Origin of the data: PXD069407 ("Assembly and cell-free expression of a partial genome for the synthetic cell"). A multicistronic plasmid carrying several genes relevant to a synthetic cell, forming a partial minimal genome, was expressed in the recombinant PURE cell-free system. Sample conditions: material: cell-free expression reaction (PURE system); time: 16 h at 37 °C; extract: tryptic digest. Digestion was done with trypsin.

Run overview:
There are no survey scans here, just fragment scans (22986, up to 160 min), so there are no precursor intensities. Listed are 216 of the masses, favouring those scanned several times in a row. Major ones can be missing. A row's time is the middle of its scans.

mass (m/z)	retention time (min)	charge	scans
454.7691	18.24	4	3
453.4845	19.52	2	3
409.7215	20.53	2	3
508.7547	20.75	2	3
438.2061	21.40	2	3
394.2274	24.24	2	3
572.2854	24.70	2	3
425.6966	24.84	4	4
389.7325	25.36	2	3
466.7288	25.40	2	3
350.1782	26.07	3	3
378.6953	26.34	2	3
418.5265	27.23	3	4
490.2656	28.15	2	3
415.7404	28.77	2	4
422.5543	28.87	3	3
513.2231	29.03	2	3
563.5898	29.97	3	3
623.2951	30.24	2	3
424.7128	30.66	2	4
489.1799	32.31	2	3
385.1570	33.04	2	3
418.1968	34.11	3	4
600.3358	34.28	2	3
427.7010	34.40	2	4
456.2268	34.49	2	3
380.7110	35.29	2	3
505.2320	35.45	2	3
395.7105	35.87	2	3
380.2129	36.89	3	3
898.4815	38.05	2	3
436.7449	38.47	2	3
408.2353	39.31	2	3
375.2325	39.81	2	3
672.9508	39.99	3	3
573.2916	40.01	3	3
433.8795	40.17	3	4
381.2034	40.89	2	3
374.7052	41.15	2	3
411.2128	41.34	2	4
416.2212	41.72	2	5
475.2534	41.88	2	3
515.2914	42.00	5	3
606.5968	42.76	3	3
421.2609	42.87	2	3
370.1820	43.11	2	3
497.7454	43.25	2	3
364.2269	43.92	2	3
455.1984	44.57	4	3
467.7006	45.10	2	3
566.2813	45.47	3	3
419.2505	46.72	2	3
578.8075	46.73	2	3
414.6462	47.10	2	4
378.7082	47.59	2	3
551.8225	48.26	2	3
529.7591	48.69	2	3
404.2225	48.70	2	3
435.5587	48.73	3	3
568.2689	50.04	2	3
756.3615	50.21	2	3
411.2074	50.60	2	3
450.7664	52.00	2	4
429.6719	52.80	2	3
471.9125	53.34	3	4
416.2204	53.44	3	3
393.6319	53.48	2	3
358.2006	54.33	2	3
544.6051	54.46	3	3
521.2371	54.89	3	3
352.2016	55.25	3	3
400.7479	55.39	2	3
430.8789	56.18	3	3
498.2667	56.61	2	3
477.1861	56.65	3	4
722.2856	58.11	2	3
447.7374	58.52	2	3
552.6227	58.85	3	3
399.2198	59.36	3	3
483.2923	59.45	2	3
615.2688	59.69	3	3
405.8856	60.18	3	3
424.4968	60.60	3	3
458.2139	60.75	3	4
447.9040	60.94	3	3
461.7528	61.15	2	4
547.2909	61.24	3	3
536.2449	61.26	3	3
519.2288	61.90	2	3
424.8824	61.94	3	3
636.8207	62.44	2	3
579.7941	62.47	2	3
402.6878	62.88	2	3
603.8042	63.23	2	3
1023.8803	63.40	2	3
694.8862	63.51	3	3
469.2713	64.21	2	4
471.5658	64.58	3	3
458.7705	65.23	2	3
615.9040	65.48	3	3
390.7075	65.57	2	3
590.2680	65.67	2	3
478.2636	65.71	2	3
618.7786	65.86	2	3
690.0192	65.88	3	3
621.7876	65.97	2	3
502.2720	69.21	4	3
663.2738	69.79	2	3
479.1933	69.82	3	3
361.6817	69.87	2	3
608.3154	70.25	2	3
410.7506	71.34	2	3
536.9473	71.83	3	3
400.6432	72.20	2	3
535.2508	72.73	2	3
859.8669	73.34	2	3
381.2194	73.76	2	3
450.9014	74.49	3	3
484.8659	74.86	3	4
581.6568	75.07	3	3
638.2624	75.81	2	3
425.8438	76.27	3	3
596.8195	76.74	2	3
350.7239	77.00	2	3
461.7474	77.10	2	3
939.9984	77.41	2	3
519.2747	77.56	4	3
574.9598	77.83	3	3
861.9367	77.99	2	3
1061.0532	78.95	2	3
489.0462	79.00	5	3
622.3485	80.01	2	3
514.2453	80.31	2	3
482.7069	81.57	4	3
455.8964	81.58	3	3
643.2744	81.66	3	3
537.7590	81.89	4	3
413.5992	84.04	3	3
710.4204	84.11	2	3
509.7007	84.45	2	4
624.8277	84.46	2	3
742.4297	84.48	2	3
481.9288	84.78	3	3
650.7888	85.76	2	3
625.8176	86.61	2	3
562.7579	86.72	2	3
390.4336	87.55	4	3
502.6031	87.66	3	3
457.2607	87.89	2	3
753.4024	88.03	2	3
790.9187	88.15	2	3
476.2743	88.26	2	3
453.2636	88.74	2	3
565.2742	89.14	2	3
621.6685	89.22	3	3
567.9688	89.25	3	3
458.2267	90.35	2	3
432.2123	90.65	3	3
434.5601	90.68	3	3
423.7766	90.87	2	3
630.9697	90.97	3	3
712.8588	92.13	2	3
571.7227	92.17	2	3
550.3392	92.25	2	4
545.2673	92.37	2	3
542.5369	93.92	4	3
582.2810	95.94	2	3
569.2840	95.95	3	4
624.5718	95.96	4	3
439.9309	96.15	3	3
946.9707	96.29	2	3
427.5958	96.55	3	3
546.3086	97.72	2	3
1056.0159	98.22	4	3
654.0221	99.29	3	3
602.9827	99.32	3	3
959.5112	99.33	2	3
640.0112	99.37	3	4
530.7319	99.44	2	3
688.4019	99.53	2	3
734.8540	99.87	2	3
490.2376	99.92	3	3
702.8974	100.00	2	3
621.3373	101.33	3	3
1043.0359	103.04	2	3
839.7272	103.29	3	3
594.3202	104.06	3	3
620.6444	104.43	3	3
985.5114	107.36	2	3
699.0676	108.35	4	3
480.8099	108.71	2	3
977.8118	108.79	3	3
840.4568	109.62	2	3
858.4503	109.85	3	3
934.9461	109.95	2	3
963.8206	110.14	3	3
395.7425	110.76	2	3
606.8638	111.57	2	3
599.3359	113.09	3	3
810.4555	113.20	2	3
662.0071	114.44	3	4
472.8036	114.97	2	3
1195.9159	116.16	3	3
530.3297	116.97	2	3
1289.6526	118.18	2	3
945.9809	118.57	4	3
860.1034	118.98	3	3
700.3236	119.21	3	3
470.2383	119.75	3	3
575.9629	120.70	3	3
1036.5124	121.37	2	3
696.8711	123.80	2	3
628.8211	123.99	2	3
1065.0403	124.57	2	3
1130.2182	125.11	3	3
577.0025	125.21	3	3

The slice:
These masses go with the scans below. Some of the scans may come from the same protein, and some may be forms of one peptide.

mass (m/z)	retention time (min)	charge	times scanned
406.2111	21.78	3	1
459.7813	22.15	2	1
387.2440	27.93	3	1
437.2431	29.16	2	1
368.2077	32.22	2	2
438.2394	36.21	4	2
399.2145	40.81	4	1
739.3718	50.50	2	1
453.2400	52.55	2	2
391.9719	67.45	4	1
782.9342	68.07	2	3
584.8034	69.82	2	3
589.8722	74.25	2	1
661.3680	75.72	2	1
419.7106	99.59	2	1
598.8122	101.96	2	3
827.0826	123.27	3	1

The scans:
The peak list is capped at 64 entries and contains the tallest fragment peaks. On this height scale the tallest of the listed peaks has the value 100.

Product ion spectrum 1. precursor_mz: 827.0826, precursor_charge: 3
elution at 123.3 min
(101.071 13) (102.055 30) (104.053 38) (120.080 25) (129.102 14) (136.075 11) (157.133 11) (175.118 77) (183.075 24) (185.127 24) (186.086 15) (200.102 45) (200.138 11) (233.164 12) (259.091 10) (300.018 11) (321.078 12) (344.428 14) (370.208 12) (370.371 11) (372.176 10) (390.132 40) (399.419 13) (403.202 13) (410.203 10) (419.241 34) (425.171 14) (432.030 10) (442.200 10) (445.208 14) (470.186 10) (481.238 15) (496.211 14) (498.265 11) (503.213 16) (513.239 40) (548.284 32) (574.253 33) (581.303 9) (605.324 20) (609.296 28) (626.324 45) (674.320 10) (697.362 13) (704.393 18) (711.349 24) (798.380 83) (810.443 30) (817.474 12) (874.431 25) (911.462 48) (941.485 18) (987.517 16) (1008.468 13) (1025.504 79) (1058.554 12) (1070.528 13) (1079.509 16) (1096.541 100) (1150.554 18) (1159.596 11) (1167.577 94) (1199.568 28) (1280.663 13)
First choice: AQQNAIALMEEIAANLSYEMIR
Probability correct: 0.75
Other possibilities: something unlisted, probability 0.25
Explained peaks:
- 175.118: y1+
- 419.241: y3+
- 548.284: y4+
- 711.349: y5+
- 798.380: y6+
- 911.462: y7+
- 1025.504: y8+
- 1096.541: y9+
- 1167.577: y10+
- 1280.663: y11+
- 200.102: b2+
- 442.200: b4+
- 513.239: b5+
- 626.324: b6+
- 697.362: b7+
- 810.443: b8+
- 941.485: b9+
- 1070.528: b10+
- 1199.568: b11+
- 1079.509: y9-NH3+
- 1150.554: y10-NH3+
- 183.075: b2-NH3+
- 496.211: b5-NH3+
- 609.296: b6-NH3+
- 157.133: int(AI-CO)
- 185.127: int(AI)
- 186.086: int(NA)
- 259.091: int(EE)
- 370.208: int(NAIA)
- 372.176: int(EEI)
- 390.132: int(MEE)
- 445.208: int(ALME)
- 503.213: int(LMEE)
- 101.071: immonium Q
- 102.055: immonium E
- 104.053: immonium M
- 136.075: immonium Y

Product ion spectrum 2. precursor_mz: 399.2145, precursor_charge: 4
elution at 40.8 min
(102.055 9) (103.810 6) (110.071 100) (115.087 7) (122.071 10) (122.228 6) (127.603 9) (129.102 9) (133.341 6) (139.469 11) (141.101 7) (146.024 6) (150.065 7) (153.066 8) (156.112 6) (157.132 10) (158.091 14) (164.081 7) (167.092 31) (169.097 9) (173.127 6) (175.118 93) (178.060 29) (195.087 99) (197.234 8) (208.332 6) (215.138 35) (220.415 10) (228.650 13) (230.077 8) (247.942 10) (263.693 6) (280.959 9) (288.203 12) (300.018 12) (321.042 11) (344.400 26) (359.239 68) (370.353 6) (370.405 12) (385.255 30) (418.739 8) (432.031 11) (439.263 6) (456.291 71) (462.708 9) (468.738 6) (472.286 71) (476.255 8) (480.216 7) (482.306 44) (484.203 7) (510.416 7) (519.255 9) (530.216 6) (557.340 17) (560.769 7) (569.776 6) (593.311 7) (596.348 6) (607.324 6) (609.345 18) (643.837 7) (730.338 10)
First choice: IGHTVEREDTPAIR
Probability correct: 0.99
Other possibilities: nothing close
Source protein: Large ribosomal subunit protein uL30 (rpmD, P0AG53, Escherichia coli)
Explained peaks:
- 175.118: y1+
- 288.203: y2+
- 359.239: y3+
- 456.291: y4+
- 228.650: y4++
- 557.340: y5+
- 593.311: y10++
- 643.837: y11++
- 519.255: b9++
- 569.776: b10++
- 158.091: y1-NH3+
- 439.263: y4-NH3+
- 560.769: b10-H2O++
- 530.216: int(ERED)
- 102.055: immonium E
- 110.071: immonium H

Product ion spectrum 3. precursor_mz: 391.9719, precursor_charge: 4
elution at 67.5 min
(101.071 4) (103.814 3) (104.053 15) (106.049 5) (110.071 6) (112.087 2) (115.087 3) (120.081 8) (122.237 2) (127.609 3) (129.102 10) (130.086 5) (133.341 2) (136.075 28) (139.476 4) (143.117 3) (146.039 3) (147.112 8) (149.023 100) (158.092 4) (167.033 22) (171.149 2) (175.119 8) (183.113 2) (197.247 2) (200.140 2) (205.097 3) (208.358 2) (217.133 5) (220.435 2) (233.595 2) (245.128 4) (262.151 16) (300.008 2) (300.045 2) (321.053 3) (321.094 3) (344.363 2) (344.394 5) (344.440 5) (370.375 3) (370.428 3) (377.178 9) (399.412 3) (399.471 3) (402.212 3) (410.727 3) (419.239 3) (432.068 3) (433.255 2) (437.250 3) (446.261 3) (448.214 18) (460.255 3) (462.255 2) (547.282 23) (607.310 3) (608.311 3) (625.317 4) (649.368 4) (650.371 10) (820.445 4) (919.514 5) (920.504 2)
First choice: KRPFYQVVVADSR
Probability correct: 0.99
Other possibilities: nothing close
Source protein: Small ribosomal subunit protein bS16 (rpsP, P0A7T5, Escherichia coli)
Explained peaks:
- 175.119: y1+
- 262.151: y2+
- 377.178: y3+
- 448.214: y4+
- 547.282: y5+
- 820.445: b6+
- 410.727: b6++
- 919.514: b7+
- 158.092: y1-NH3+
- 402.212: b6-NH3++
- 101.071: immonium Q
- 112.087: immonium R-NH3
- 120.081: immonium F
- 136.075: immonium Y

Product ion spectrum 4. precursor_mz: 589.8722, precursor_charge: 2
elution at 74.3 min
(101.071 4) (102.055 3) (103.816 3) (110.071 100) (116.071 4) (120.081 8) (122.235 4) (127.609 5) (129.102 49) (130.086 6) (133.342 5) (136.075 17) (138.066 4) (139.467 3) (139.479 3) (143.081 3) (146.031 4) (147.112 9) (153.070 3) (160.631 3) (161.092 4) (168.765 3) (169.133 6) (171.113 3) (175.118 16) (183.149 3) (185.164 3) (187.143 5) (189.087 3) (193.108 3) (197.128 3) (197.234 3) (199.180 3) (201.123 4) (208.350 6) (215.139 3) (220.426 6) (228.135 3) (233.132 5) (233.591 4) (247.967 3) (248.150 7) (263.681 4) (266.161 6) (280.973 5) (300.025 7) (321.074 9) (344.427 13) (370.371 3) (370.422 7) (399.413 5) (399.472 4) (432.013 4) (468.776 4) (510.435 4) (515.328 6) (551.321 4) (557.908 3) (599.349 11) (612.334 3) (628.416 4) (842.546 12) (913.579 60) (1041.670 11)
First choice: HKATLLGLGLR
Probability correct: 0.99
Other possibilities: nothing close
Source protein: Large ribosomal subunit protein uL30 (rpmD, P0AG53, Escherichia coli)
Explained peaks:
- 175.118: y1+
- 515.328: y5+
- 628.416: y6+
- 842.546: y8+
- 913.579: y9+
- 1041.670: y10+
- 266.161: b2+
- 551.321: b5+
- 248.150: b2-H2O+
- 171.113: int(LG)
- 187.143: int(TL-CO)
- 197.128: int(TL-H2O)
- 215.139: int(TL)
- 228.135: int(GLG)
- 110.071: immonium H

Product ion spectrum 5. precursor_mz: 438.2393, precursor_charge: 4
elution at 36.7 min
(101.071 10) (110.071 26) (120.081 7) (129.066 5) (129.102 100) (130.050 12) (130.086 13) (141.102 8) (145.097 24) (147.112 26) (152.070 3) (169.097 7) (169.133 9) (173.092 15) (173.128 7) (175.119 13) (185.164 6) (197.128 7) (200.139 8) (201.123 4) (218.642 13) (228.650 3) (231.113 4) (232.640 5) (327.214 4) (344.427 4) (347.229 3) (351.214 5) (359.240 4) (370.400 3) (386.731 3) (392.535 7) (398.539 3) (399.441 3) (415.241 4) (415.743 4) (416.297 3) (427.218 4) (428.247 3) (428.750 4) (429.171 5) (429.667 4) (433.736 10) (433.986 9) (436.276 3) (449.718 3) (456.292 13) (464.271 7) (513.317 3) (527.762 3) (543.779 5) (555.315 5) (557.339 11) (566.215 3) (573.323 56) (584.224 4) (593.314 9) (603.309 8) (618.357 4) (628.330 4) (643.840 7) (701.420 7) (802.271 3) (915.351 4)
Compared with scan 2, the neutral mass is about 156.10 Da heavier. Shared peaks include scan 2's y1+, y3+, y4+, y4++, y5+, y10++ and y11++.
First choice: RIGHTVEREDTPAIR
Probability correct: 0.99
Other possibilities: nothing close
Source protein: Large ribosomal subunit protein uL30 (rpmD, P0AG53, Escherichia coli)
Explained peaks:
- 175.119: y1+
- 359.240: y3+
- 456.292: y4+
- 228.650: y4++
- 557.339: y5+
- 543.779: y9++
- 593.314: y10++
- 643.840: y11++
- 327.214: b3+
- 464.271: b4+
- 232.640: b4++
- 398.539: b10+++
- 436.276: a4+
- 433.736: precursor-H2O++++
- 433.986: precursor-NH3++++
- 110.071: immonium H

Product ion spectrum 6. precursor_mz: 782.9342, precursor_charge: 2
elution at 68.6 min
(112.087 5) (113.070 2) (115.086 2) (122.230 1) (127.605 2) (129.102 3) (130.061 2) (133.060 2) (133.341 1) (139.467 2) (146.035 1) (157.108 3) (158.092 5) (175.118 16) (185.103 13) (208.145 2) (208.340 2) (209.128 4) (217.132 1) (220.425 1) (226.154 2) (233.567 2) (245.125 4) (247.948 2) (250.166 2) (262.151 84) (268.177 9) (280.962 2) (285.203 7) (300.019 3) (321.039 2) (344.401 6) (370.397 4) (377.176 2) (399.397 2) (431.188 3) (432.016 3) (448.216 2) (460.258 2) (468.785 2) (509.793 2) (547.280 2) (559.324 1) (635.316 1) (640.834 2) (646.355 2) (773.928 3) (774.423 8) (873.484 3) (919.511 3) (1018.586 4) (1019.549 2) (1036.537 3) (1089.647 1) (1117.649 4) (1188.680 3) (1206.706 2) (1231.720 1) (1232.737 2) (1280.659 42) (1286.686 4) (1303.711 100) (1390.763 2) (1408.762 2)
Same neutral mass as scan 3, at another charge. Shared peaks include scan 3's b7+, y1+, y2+, y3+, y4+ and y5+.
First choice: KRPFYQVVVADSR
Probability correct: 0.99
Other possibilities: nothing close
Source protein: Small ribosomal subunit protein bS16 (rpsP, P0A7T5, Escherichia coli)
Explained peaks:
- 175.118: y1+
- 262.151: y2+
- 377.176: y3+
- 448.216: y4+
- 547.280: y5+
- 646.355: y6+
- 873.484: y8+
- 1036.537: y9+
- 1280.659: y11+
- 640.834: y11++
- 285.203: b2+
- 919.511: b7+
- 460.258: b7++
- 1018.586: b8+
- 509.793: b8++
- 1117.649: b9+
- 559.324: b9++
- 1188.680: b10+
- 1303.711: b11+
- 1390.763: b12+
- 157.108: y1-H2O+
- 158.092: y1-NH3+
- 245.125: y2-NH3+
- 431.188: y4-NH3+
- 268.177: b2-NH3+
- 1286.686: b11-NH3+
- 1089.647: a9+
- 773.928: precursor-H2O++
- 774.423: precursor-NH3++
- 635.316: int(PFYQV)
- 112.087: immonium R-NH3

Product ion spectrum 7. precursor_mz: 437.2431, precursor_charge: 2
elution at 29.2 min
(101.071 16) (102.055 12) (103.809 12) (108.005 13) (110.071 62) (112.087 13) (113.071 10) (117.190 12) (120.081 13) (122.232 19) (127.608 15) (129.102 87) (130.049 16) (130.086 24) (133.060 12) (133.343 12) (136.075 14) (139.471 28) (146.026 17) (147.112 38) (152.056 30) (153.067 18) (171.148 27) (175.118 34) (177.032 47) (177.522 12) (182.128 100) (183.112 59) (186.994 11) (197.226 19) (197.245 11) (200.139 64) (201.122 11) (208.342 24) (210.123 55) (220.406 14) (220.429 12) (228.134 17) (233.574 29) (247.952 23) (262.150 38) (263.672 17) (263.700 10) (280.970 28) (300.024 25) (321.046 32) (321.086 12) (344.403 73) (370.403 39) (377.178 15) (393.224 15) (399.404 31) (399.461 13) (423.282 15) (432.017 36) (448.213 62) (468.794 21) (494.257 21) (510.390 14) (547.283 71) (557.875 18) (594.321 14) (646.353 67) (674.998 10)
Relative to scan 6, the neutral mass is about 691.38 Da lighter. The peaks in common include scan 6's y1+, y2+, y3+, y4+, y5+ and y6+. Shifted by that mass: that scan's b7+ to 228.134 (b2+ here).
First choice: QVVVADSR
Probability correct: 0.99
Other possibilities: nothing close
Source protein: Small ribosomal subunit protein bS16 (rpsP, P0A7T5, Escherichia coli)
Explained peaks:
- 175.118: y1+
- 262.150: y2+
- 377.178: y3+
- 448.213: y4+
- 547.283: y5+
- 646.353: y6+
- 228.134: b2+
- 210.123: b2-H2O+
- 594.321: b6-H2O+
- 101.071: a1+
- 200.139: a2+
- 112.087: immonium R-NH3

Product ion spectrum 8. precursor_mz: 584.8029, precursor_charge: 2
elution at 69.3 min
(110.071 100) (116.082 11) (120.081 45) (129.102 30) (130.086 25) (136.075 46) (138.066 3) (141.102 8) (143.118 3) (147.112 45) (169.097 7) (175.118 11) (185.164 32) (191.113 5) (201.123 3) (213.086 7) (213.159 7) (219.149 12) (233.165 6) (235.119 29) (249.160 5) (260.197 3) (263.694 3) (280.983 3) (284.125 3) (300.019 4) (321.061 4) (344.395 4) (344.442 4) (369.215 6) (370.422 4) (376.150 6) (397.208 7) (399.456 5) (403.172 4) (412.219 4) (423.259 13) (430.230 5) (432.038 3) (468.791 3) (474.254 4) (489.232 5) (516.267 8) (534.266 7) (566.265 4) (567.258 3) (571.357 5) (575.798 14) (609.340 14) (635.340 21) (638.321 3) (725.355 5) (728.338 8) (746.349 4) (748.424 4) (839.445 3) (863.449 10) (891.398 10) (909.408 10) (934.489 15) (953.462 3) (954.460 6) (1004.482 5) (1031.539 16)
First choice: no peptide assigned

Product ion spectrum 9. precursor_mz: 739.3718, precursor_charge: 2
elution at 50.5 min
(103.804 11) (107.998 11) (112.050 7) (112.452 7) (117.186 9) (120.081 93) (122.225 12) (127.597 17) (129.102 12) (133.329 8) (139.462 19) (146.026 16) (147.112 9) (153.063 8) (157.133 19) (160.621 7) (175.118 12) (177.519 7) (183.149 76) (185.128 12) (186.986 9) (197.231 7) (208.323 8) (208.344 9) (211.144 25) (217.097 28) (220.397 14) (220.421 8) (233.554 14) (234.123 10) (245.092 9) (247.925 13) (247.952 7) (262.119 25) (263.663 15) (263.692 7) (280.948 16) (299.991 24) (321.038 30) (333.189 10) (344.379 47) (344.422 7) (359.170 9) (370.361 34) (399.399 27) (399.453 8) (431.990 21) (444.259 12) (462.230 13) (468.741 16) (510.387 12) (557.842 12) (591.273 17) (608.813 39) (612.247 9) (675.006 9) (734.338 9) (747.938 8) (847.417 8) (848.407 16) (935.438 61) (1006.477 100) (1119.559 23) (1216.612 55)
First choice: FNPIASEKEEGTR
Probability correct: 0.99
Other possibilities: nothing close
Source protein: Small ribosomal subunit protein bS16 (rpsP, P0A7T5, Escherichia coli)
Explained peaks:
- 175.118: y1+
- 333.189: y3+
- 462.230: y4+
- 591.273: y5+
- 848.407: y7+
- 935.438: y8+
- 1006.477: y9+
- 1119.559: y10+
- 1216.612: y11+
- 608.813: y11++
- 262.119: b2+
- 359.170: b3+
- 245.092: b2-NH3+
- 234.123: a2+
- 120.081: immonium F

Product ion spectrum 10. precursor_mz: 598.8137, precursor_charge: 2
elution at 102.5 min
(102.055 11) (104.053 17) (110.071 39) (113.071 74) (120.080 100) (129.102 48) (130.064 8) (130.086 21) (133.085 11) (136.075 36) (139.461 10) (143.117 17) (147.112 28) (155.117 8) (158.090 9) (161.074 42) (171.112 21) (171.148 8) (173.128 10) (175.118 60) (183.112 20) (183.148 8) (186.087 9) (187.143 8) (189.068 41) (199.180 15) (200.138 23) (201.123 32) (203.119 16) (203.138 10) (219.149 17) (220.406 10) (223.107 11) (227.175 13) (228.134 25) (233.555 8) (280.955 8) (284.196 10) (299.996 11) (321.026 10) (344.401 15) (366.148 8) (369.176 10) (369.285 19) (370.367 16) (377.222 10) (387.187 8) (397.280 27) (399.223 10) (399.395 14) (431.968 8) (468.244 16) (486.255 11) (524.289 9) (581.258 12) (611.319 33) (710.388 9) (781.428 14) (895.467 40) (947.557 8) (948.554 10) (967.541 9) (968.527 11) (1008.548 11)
First choice: GMINAVSFMVK
Probability correct: 0.99
Other possibilities: nothing close
Source protein: Large ribosomal subunit protein uL30 (rpmD, P0AG53, Escherichia coli)
Explained peaks:
- 147.112: y1+
- 377.222: y3+
- 524.289: y4+
- 611.319: y5+
- 710.388: y6+
- 781.428: y7+
- 895.467: y8+
- 1008.548: y9+
- 189.068: b2+
- 129.102: y1-H2O+
- 130.086: y1-NH3+
- 161.074: a2+
- 366.148: int(SFM)
- 104.053: immonium M
- 120.080: immonium F

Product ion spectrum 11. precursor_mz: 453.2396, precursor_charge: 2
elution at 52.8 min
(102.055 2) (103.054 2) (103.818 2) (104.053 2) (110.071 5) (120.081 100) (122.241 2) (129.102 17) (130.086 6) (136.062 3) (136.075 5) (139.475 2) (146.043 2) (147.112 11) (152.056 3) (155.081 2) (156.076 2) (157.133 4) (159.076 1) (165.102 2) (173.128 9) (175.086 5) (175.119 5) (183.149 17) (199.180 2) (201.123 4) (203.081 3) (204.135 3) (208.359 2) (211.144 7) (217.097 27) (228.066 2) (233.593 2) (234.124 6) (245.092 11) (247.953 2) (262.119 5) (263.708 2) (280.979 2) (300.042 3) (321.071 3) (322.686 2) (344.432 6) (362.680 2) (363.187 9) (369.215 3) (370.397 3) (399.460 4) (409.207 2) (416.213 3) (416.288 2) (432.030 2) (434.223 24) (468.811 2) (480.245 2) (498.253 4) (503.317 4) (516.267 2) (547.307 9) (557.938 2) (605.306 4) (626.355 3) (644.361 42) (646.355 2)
Against scan 9, this peptide measures about 572.26 Da lighter. Recurring here: scan 9's b2+. Moved by the same mass, divided by the ion's charge: scan 9's y9+ to 434.223 (y4+ here), y10+ to 547.307 (y5+ here), y11+ to 644.361 (y6+ here), y11++ to 322.686 (y6++ here).
First choice: FNPIASEK
Probability correct: 0.99
Other possibilities: nothing close
Source protein: Small ribosomal subunit protein bS16 (rpsP, P0A7T5, Escherichia coli)
Explained peaks:
- 147.112: y1+
- 363.187: y3+
- 434.223: y4+
- 547.307: y5+
- 644.361: y6+
- 322.686: y6++
- 262.119: b2+
- 129.102: y1-H2O+
- 130.086: y1-NH3+
- 416.213: y4-H2O+
- 626.355: y6-H2O+
- 245.092: b2-NH3+
- 234.124: a2+
- 159.076: int(AS)
- 183.149: int(PI-CO)
- 211.144: int(PI)
- 369.215: int(PIAS)
- 498.253: int(PIASE)
- 102.055: immonium E
- 120.081: immonium F

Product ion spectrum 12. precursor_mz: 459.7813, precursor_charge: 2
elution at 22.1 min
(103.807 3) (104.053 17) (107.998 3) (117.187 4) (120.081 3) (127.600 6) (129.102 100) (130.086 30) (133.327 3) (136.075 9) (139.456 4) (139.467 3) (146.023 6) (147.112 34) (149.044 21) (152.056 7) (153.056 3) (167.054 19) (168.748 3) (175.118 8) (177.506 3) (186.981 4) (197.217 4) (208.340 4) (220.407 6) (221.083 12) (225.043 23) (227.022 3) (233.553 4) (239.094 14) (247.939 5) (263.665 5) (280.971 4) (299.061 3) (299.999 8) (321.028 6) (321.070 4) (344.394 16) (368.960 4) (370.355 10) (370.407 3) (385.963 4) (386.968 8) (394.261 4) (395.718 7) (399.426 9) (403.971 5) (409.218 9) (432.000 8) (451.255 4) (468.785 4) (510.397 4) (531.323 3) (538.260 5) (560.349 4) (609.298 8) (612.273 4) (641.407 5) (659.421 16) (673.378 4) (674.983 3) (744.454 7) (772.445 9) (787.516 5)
First choice: MKVRASVK
Probability correct: 0.99
Other possibilities: nothing close
Source protein: Large ribosomal subunit protein bL36 (rpmJ, P0A7Q7, Escherichia coli)
Explained peaks:
- 147.112: y1+
- 560.349: y5+
- 659.421: y6+
- 787.516: y7+
- 394.261: y7++
- 673.378: b6+
- 772.445: b7+
- 129.102: y1-H2O+
- 130.086: y1-NH3+
- 641.407: y6-H2O+
- 744.454: a7+
- 104.053: immonium M

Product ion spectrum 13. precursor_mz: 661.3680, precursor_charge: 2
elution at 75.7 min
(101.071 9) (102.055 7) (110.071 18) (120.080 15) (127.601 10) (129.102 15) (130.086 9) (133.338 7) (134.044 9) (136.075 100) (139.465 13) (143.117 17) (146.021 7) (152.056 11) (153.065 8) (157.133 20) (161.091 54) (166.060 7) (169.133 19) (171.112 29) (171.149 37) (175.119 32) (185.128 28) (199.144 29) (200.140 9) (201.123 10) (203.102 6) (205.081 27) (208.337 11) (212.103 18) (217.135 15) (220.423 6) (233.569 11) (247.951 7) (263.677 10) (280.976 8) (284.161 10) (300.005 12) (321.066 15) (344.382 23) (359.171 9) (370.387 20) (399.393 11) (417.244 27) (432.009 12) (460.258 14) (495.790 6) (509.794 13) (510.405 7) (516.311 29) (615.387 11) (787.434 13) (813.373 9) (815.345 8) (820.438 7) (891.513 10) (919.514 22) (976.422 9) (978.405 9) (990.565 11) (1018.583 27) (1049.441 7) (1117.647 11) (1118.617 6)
Compared with scan 6, this peptide measures about 243.13 Da lighter. Recurring here: scan 6's b7+, b7++, b8+, b8++ and b9+. Shifted by that mass: scan 6's y3+ to 134.044 (y1+ here), y4+ to 205.081 (y2+ here).
First choice: KRPFYQVVVAD
Probability correct: 0.99
Other possibilities: nothing close
Source protein: Small ribosomal subunit protein bS16 (rpsP, P0A7T5, Escherichia coli)
Explained peaks:
- 134.044: y1+
- 205.081: y2+
- 820.438: b6+
- 919.514: b7+
- 460.258: b7++
- 1018.583: b8+
- 509.794: b8++
- 1117.647: b9+
- 891.513: a7+
- 101.071: immonium Q
- 120.080: immonium F
- 136.075: immonium Y

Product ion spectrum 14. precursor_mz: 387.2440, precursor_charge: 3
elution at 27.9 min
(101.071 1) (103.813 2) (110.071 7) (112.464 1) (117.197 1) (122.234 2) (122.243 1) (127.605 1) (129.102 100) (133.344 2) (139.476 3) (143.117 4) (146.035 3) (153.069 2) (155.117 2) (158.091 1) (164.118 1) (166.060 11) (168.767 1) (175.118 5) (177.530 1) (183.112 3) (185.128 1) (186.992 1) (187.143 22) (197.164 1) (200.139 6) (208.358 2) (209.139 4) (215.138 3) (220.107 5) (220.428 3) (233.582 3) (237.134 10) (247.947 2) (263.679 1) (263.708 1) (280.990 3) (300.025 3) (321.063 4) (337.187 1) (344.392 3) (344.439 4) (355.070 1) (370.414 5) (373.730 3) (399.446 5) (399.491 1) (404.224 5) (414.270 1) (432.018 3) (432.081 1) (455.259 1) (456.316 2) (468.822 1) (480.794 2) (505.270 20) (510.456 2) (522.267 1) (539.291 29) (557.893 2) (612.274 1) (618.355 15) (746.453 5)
First choice: AKTIKITQTR
Probability correct: 0.98
Other possibilities: nothing close
Source protein: Large ribosomal subunit protein uL30 (rpmD, P0AG53, Escherichia coli)
Explained peaks:
- 175.118: y1+
- 404.224: y3+
- 505.270: y4+
- 618.355: y5+
- 746.453: y6+
- 373.730: y6++
- 480.794: y8++
- 200.139: b2+
- 414.270: b4+
- 158.091: y1-NH3+
- 183.112: b2-NH3+
- 101.071: immonium Q

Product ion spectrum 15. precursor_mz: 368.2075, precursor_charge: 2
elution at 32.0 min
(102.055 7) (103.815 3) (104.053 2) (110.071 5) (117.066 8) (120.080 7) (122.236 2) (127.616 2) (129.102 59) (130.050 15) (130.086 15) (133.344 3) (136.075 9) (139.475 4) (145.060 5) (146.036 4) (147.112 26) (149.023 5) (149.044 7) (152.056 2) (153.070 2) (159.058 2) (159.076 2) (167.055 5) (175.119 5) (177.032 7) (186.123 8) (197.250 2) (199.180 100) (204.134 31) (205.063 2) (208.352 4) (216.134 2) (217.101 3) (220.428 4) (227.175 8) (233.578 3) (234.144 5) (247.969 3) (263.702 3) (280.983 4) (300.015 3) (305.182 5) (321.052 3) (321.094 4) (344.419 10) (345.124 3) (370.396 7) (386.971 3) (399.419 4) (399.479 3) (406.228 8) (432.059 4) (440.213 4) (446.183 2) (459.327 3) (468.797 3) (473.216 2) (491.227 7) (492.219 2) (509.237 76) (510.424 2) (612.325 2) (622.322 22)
First choice: LLAM(+15.99)SGK
Probability correct: 0.95
Other possibilities: nothing close
Source protein: Phage head morphogenesis protein (AU473_00075, A0AAN1AE15, Escherichia coli)
Explained peaks:
- 147.112: y1+
- 204.134: y2+
- 509.237: y5+
- 622.322: y6+
- 227.175: b2+
- 129.102: y1-H2O+
- 130.086: y1-NH3+
- 186.123: y2-H2O+
- 491.227: y5-H2O+
- 199.180: a2+
- 117.066: int(SG-CO)
- 145.060: int(SG)
- 104.053: immonium M

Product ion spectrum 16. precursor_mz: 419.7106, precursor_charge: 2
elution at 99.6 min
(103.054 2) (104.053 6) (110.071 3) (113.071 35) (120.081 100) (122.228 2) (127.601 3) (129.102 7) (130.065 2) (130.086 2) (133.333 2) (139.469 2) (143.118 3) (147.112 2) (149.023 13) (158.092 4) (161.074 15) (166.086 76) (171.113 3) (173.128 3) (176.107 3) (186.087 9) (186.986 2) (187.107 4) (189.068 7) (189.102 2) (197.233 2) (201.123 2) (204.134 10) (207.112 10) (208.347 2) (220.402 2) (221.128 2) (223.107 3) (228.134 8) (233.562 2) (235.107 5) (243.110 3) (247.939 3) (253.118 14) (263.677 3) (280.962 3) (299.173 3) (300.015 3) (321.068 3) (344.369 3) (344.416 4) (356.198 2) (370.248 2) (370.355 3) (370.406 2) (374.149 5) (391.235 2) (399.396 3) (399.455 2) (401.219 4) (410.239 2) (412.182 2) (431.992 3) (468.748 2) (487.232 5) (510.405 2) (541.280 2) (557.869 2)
Compared with scan 10, the neutral mass is about 358.21 Da lighter. The peaks in common include scan 10's b2+. Moved by the same mass: that scan's y4+ to 166.086 (y1+ here), y5+ to 253.118 (y2+ here).
First choice: GMINAVSF
Probability correct: 0.90
Other possibilities: nothing close
Source protein: Large ribosomal subunit protein uL30 (rpmD, P0AG53, Escherichia coli)
Explained peaks:
- 166.086: y1+
- 253.118: y2+
- 189.068: b2+
- 487.232: b5+
- 235.107: y2-H2O+
- 161.074: a2+
- 143.118: int(AV-CO)
- 158.092: int(NA-CO)
- 171.113: int(AV)
- 186.087: int(NA)
- 187.107: int(VS)
- 228.134: int(IN)
- 299.173: int(INA)
- 104.053: immonium M
- 120.081: immonium F

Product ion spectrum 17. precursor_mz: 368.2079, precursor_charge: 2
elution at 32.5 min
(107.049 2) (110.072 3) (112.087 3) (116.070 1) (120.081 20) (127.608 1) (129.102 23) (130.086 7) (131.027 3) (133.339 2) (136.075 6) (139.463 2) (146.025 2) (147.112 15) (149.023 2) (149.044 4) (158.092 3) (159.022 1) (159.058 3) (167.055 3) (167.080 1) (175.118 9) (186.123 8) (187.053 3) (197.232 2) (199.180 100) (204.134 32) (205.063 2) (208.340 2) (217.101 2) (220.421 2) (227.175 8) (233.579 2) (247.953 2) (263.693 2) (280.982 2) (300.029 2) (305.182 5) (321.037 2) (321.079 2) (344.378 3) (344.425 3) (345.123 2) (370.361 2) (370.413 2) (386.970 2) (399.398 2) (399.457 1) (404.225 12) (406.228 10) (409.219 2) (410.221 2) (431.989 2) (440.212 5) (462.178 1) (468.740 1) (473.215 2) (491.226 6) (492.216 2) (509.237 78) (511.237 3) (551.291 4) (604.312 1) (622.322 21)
The same precursor as scan 15. Shared peaks include scan 15's b2+, y1+, y2+, y5+ and y6+.
First choice: LLAM(+15.99)SGK
Probability correct: 0.90
Other possibilities: nothing close
Source protein: Phage head morphogenesis protein (AU473_00075, A0AAN1AE15, Escherichia coli)
Explained peaks:
- 147.112: y1+
- 204.134: y2+
- 509.237: y5+
- 622.322: y6+
- 227.175: b2+
- 129.102: y1-H2O+
- 130.086: y1-NH3+
- 186.123: y2-H2O+
- 491.226: y5-H2O+
- 492.216: y5-NH3+
- 604.312: y6-H2O+
- 199.180: a2+

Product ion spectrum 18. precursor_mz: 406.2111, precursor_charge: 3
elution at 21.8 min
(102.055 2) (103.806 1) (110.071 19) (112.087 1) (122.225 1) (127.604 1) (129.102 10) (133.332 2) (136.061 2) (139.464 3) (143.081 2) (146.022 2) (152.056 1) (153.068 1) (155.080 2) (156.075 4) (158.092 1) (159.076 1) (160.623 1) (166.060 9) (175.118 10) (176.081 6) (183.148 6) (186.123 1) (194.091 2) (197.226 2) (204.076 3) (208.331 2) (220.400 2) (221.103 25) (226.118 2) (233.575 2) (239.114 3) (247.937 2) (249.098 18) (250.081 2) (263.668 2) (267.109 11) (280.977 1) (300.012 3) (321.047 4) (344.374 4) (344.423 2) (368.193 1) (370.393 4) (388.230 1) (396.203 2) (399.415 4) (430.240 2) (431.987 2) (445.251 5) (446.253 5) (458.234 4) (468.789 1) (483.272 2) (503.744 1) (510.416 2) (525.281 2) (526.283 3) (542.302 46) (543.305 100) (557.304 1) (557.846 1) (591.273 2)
First choice: PIASEKEEGTR
Probability correct: 0.30
Other possibilities: something unlisted, probability 0.70
Source protein: Small ribosomal subunit protein bS16 (rpsP, P0A7T5, Escherichia coli), if the peptide is right
Explained peaks:
- 175.118: y1+
- 591.273: y5+
- 503.744: y9++
- 158.092: y1-NH3+
- 183.148: a2+
- 102.055: immonium E
- 112.087: immonium R-NH3

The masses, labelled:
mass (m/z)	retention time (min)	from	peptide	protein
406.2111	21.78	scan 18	PIASEKEEGTR (only a guess)	rpsP, if the peptide is right
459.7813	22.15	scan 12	MKVRASVK	rpmJ
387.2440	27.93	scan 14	AKTIKITQTR	rpmD
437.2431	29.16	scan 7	QVVVADSR	rpsP
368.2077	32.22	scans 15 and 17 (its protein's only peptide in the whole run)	LLAM(+15.99)SGK	Phage head morphogenesis protein (A0AAN1AE15) (rests on one peptide)
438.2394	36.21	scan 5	RIGHTVEREDTPAIR	rpmD
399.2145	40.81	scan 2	IGHTVEREDTPAIR	rpmD
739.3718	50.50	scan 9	FNPIASEKEEGTR	rpsP
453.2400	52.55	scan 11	FNPIASEK	rpsP
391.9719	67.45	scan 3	KRPFYQVVVADSR	rpsP
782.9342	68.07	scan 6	KRPFYQVVVADSR	rpsP
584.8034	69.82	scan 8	not assigned	-
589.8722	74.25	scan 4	HKATLLGLGLR	rpmD
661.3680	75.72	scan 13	KRPFYQVVVAD	rpsP
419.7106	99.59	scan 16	GMINAVSF	rpmD
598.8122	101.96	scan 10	GMINAVSFMVK	rpmD
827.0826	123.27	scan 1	AQQNAIALMEEIAANLSYEMIR (uncertain)	-

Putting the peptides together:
- Scans 2, 4, 5, 10, 14 and 16: 6 peptides of Large ribosomal subunit protein uL30 (rpmD, P0AG53, Escherichia coli). These scans cover residues 2-11 and 20-56 of its 59 residues.
- Scans 3, 6, 7, 9, 11 and 13: 5 peptides of Small ribosomal subunit protein bS16 (rpsP, P0A7T5, Escherichia coli). These scans cover residues 13-25 and 39-51 of its 82 residues. Scan 18 may belong here too.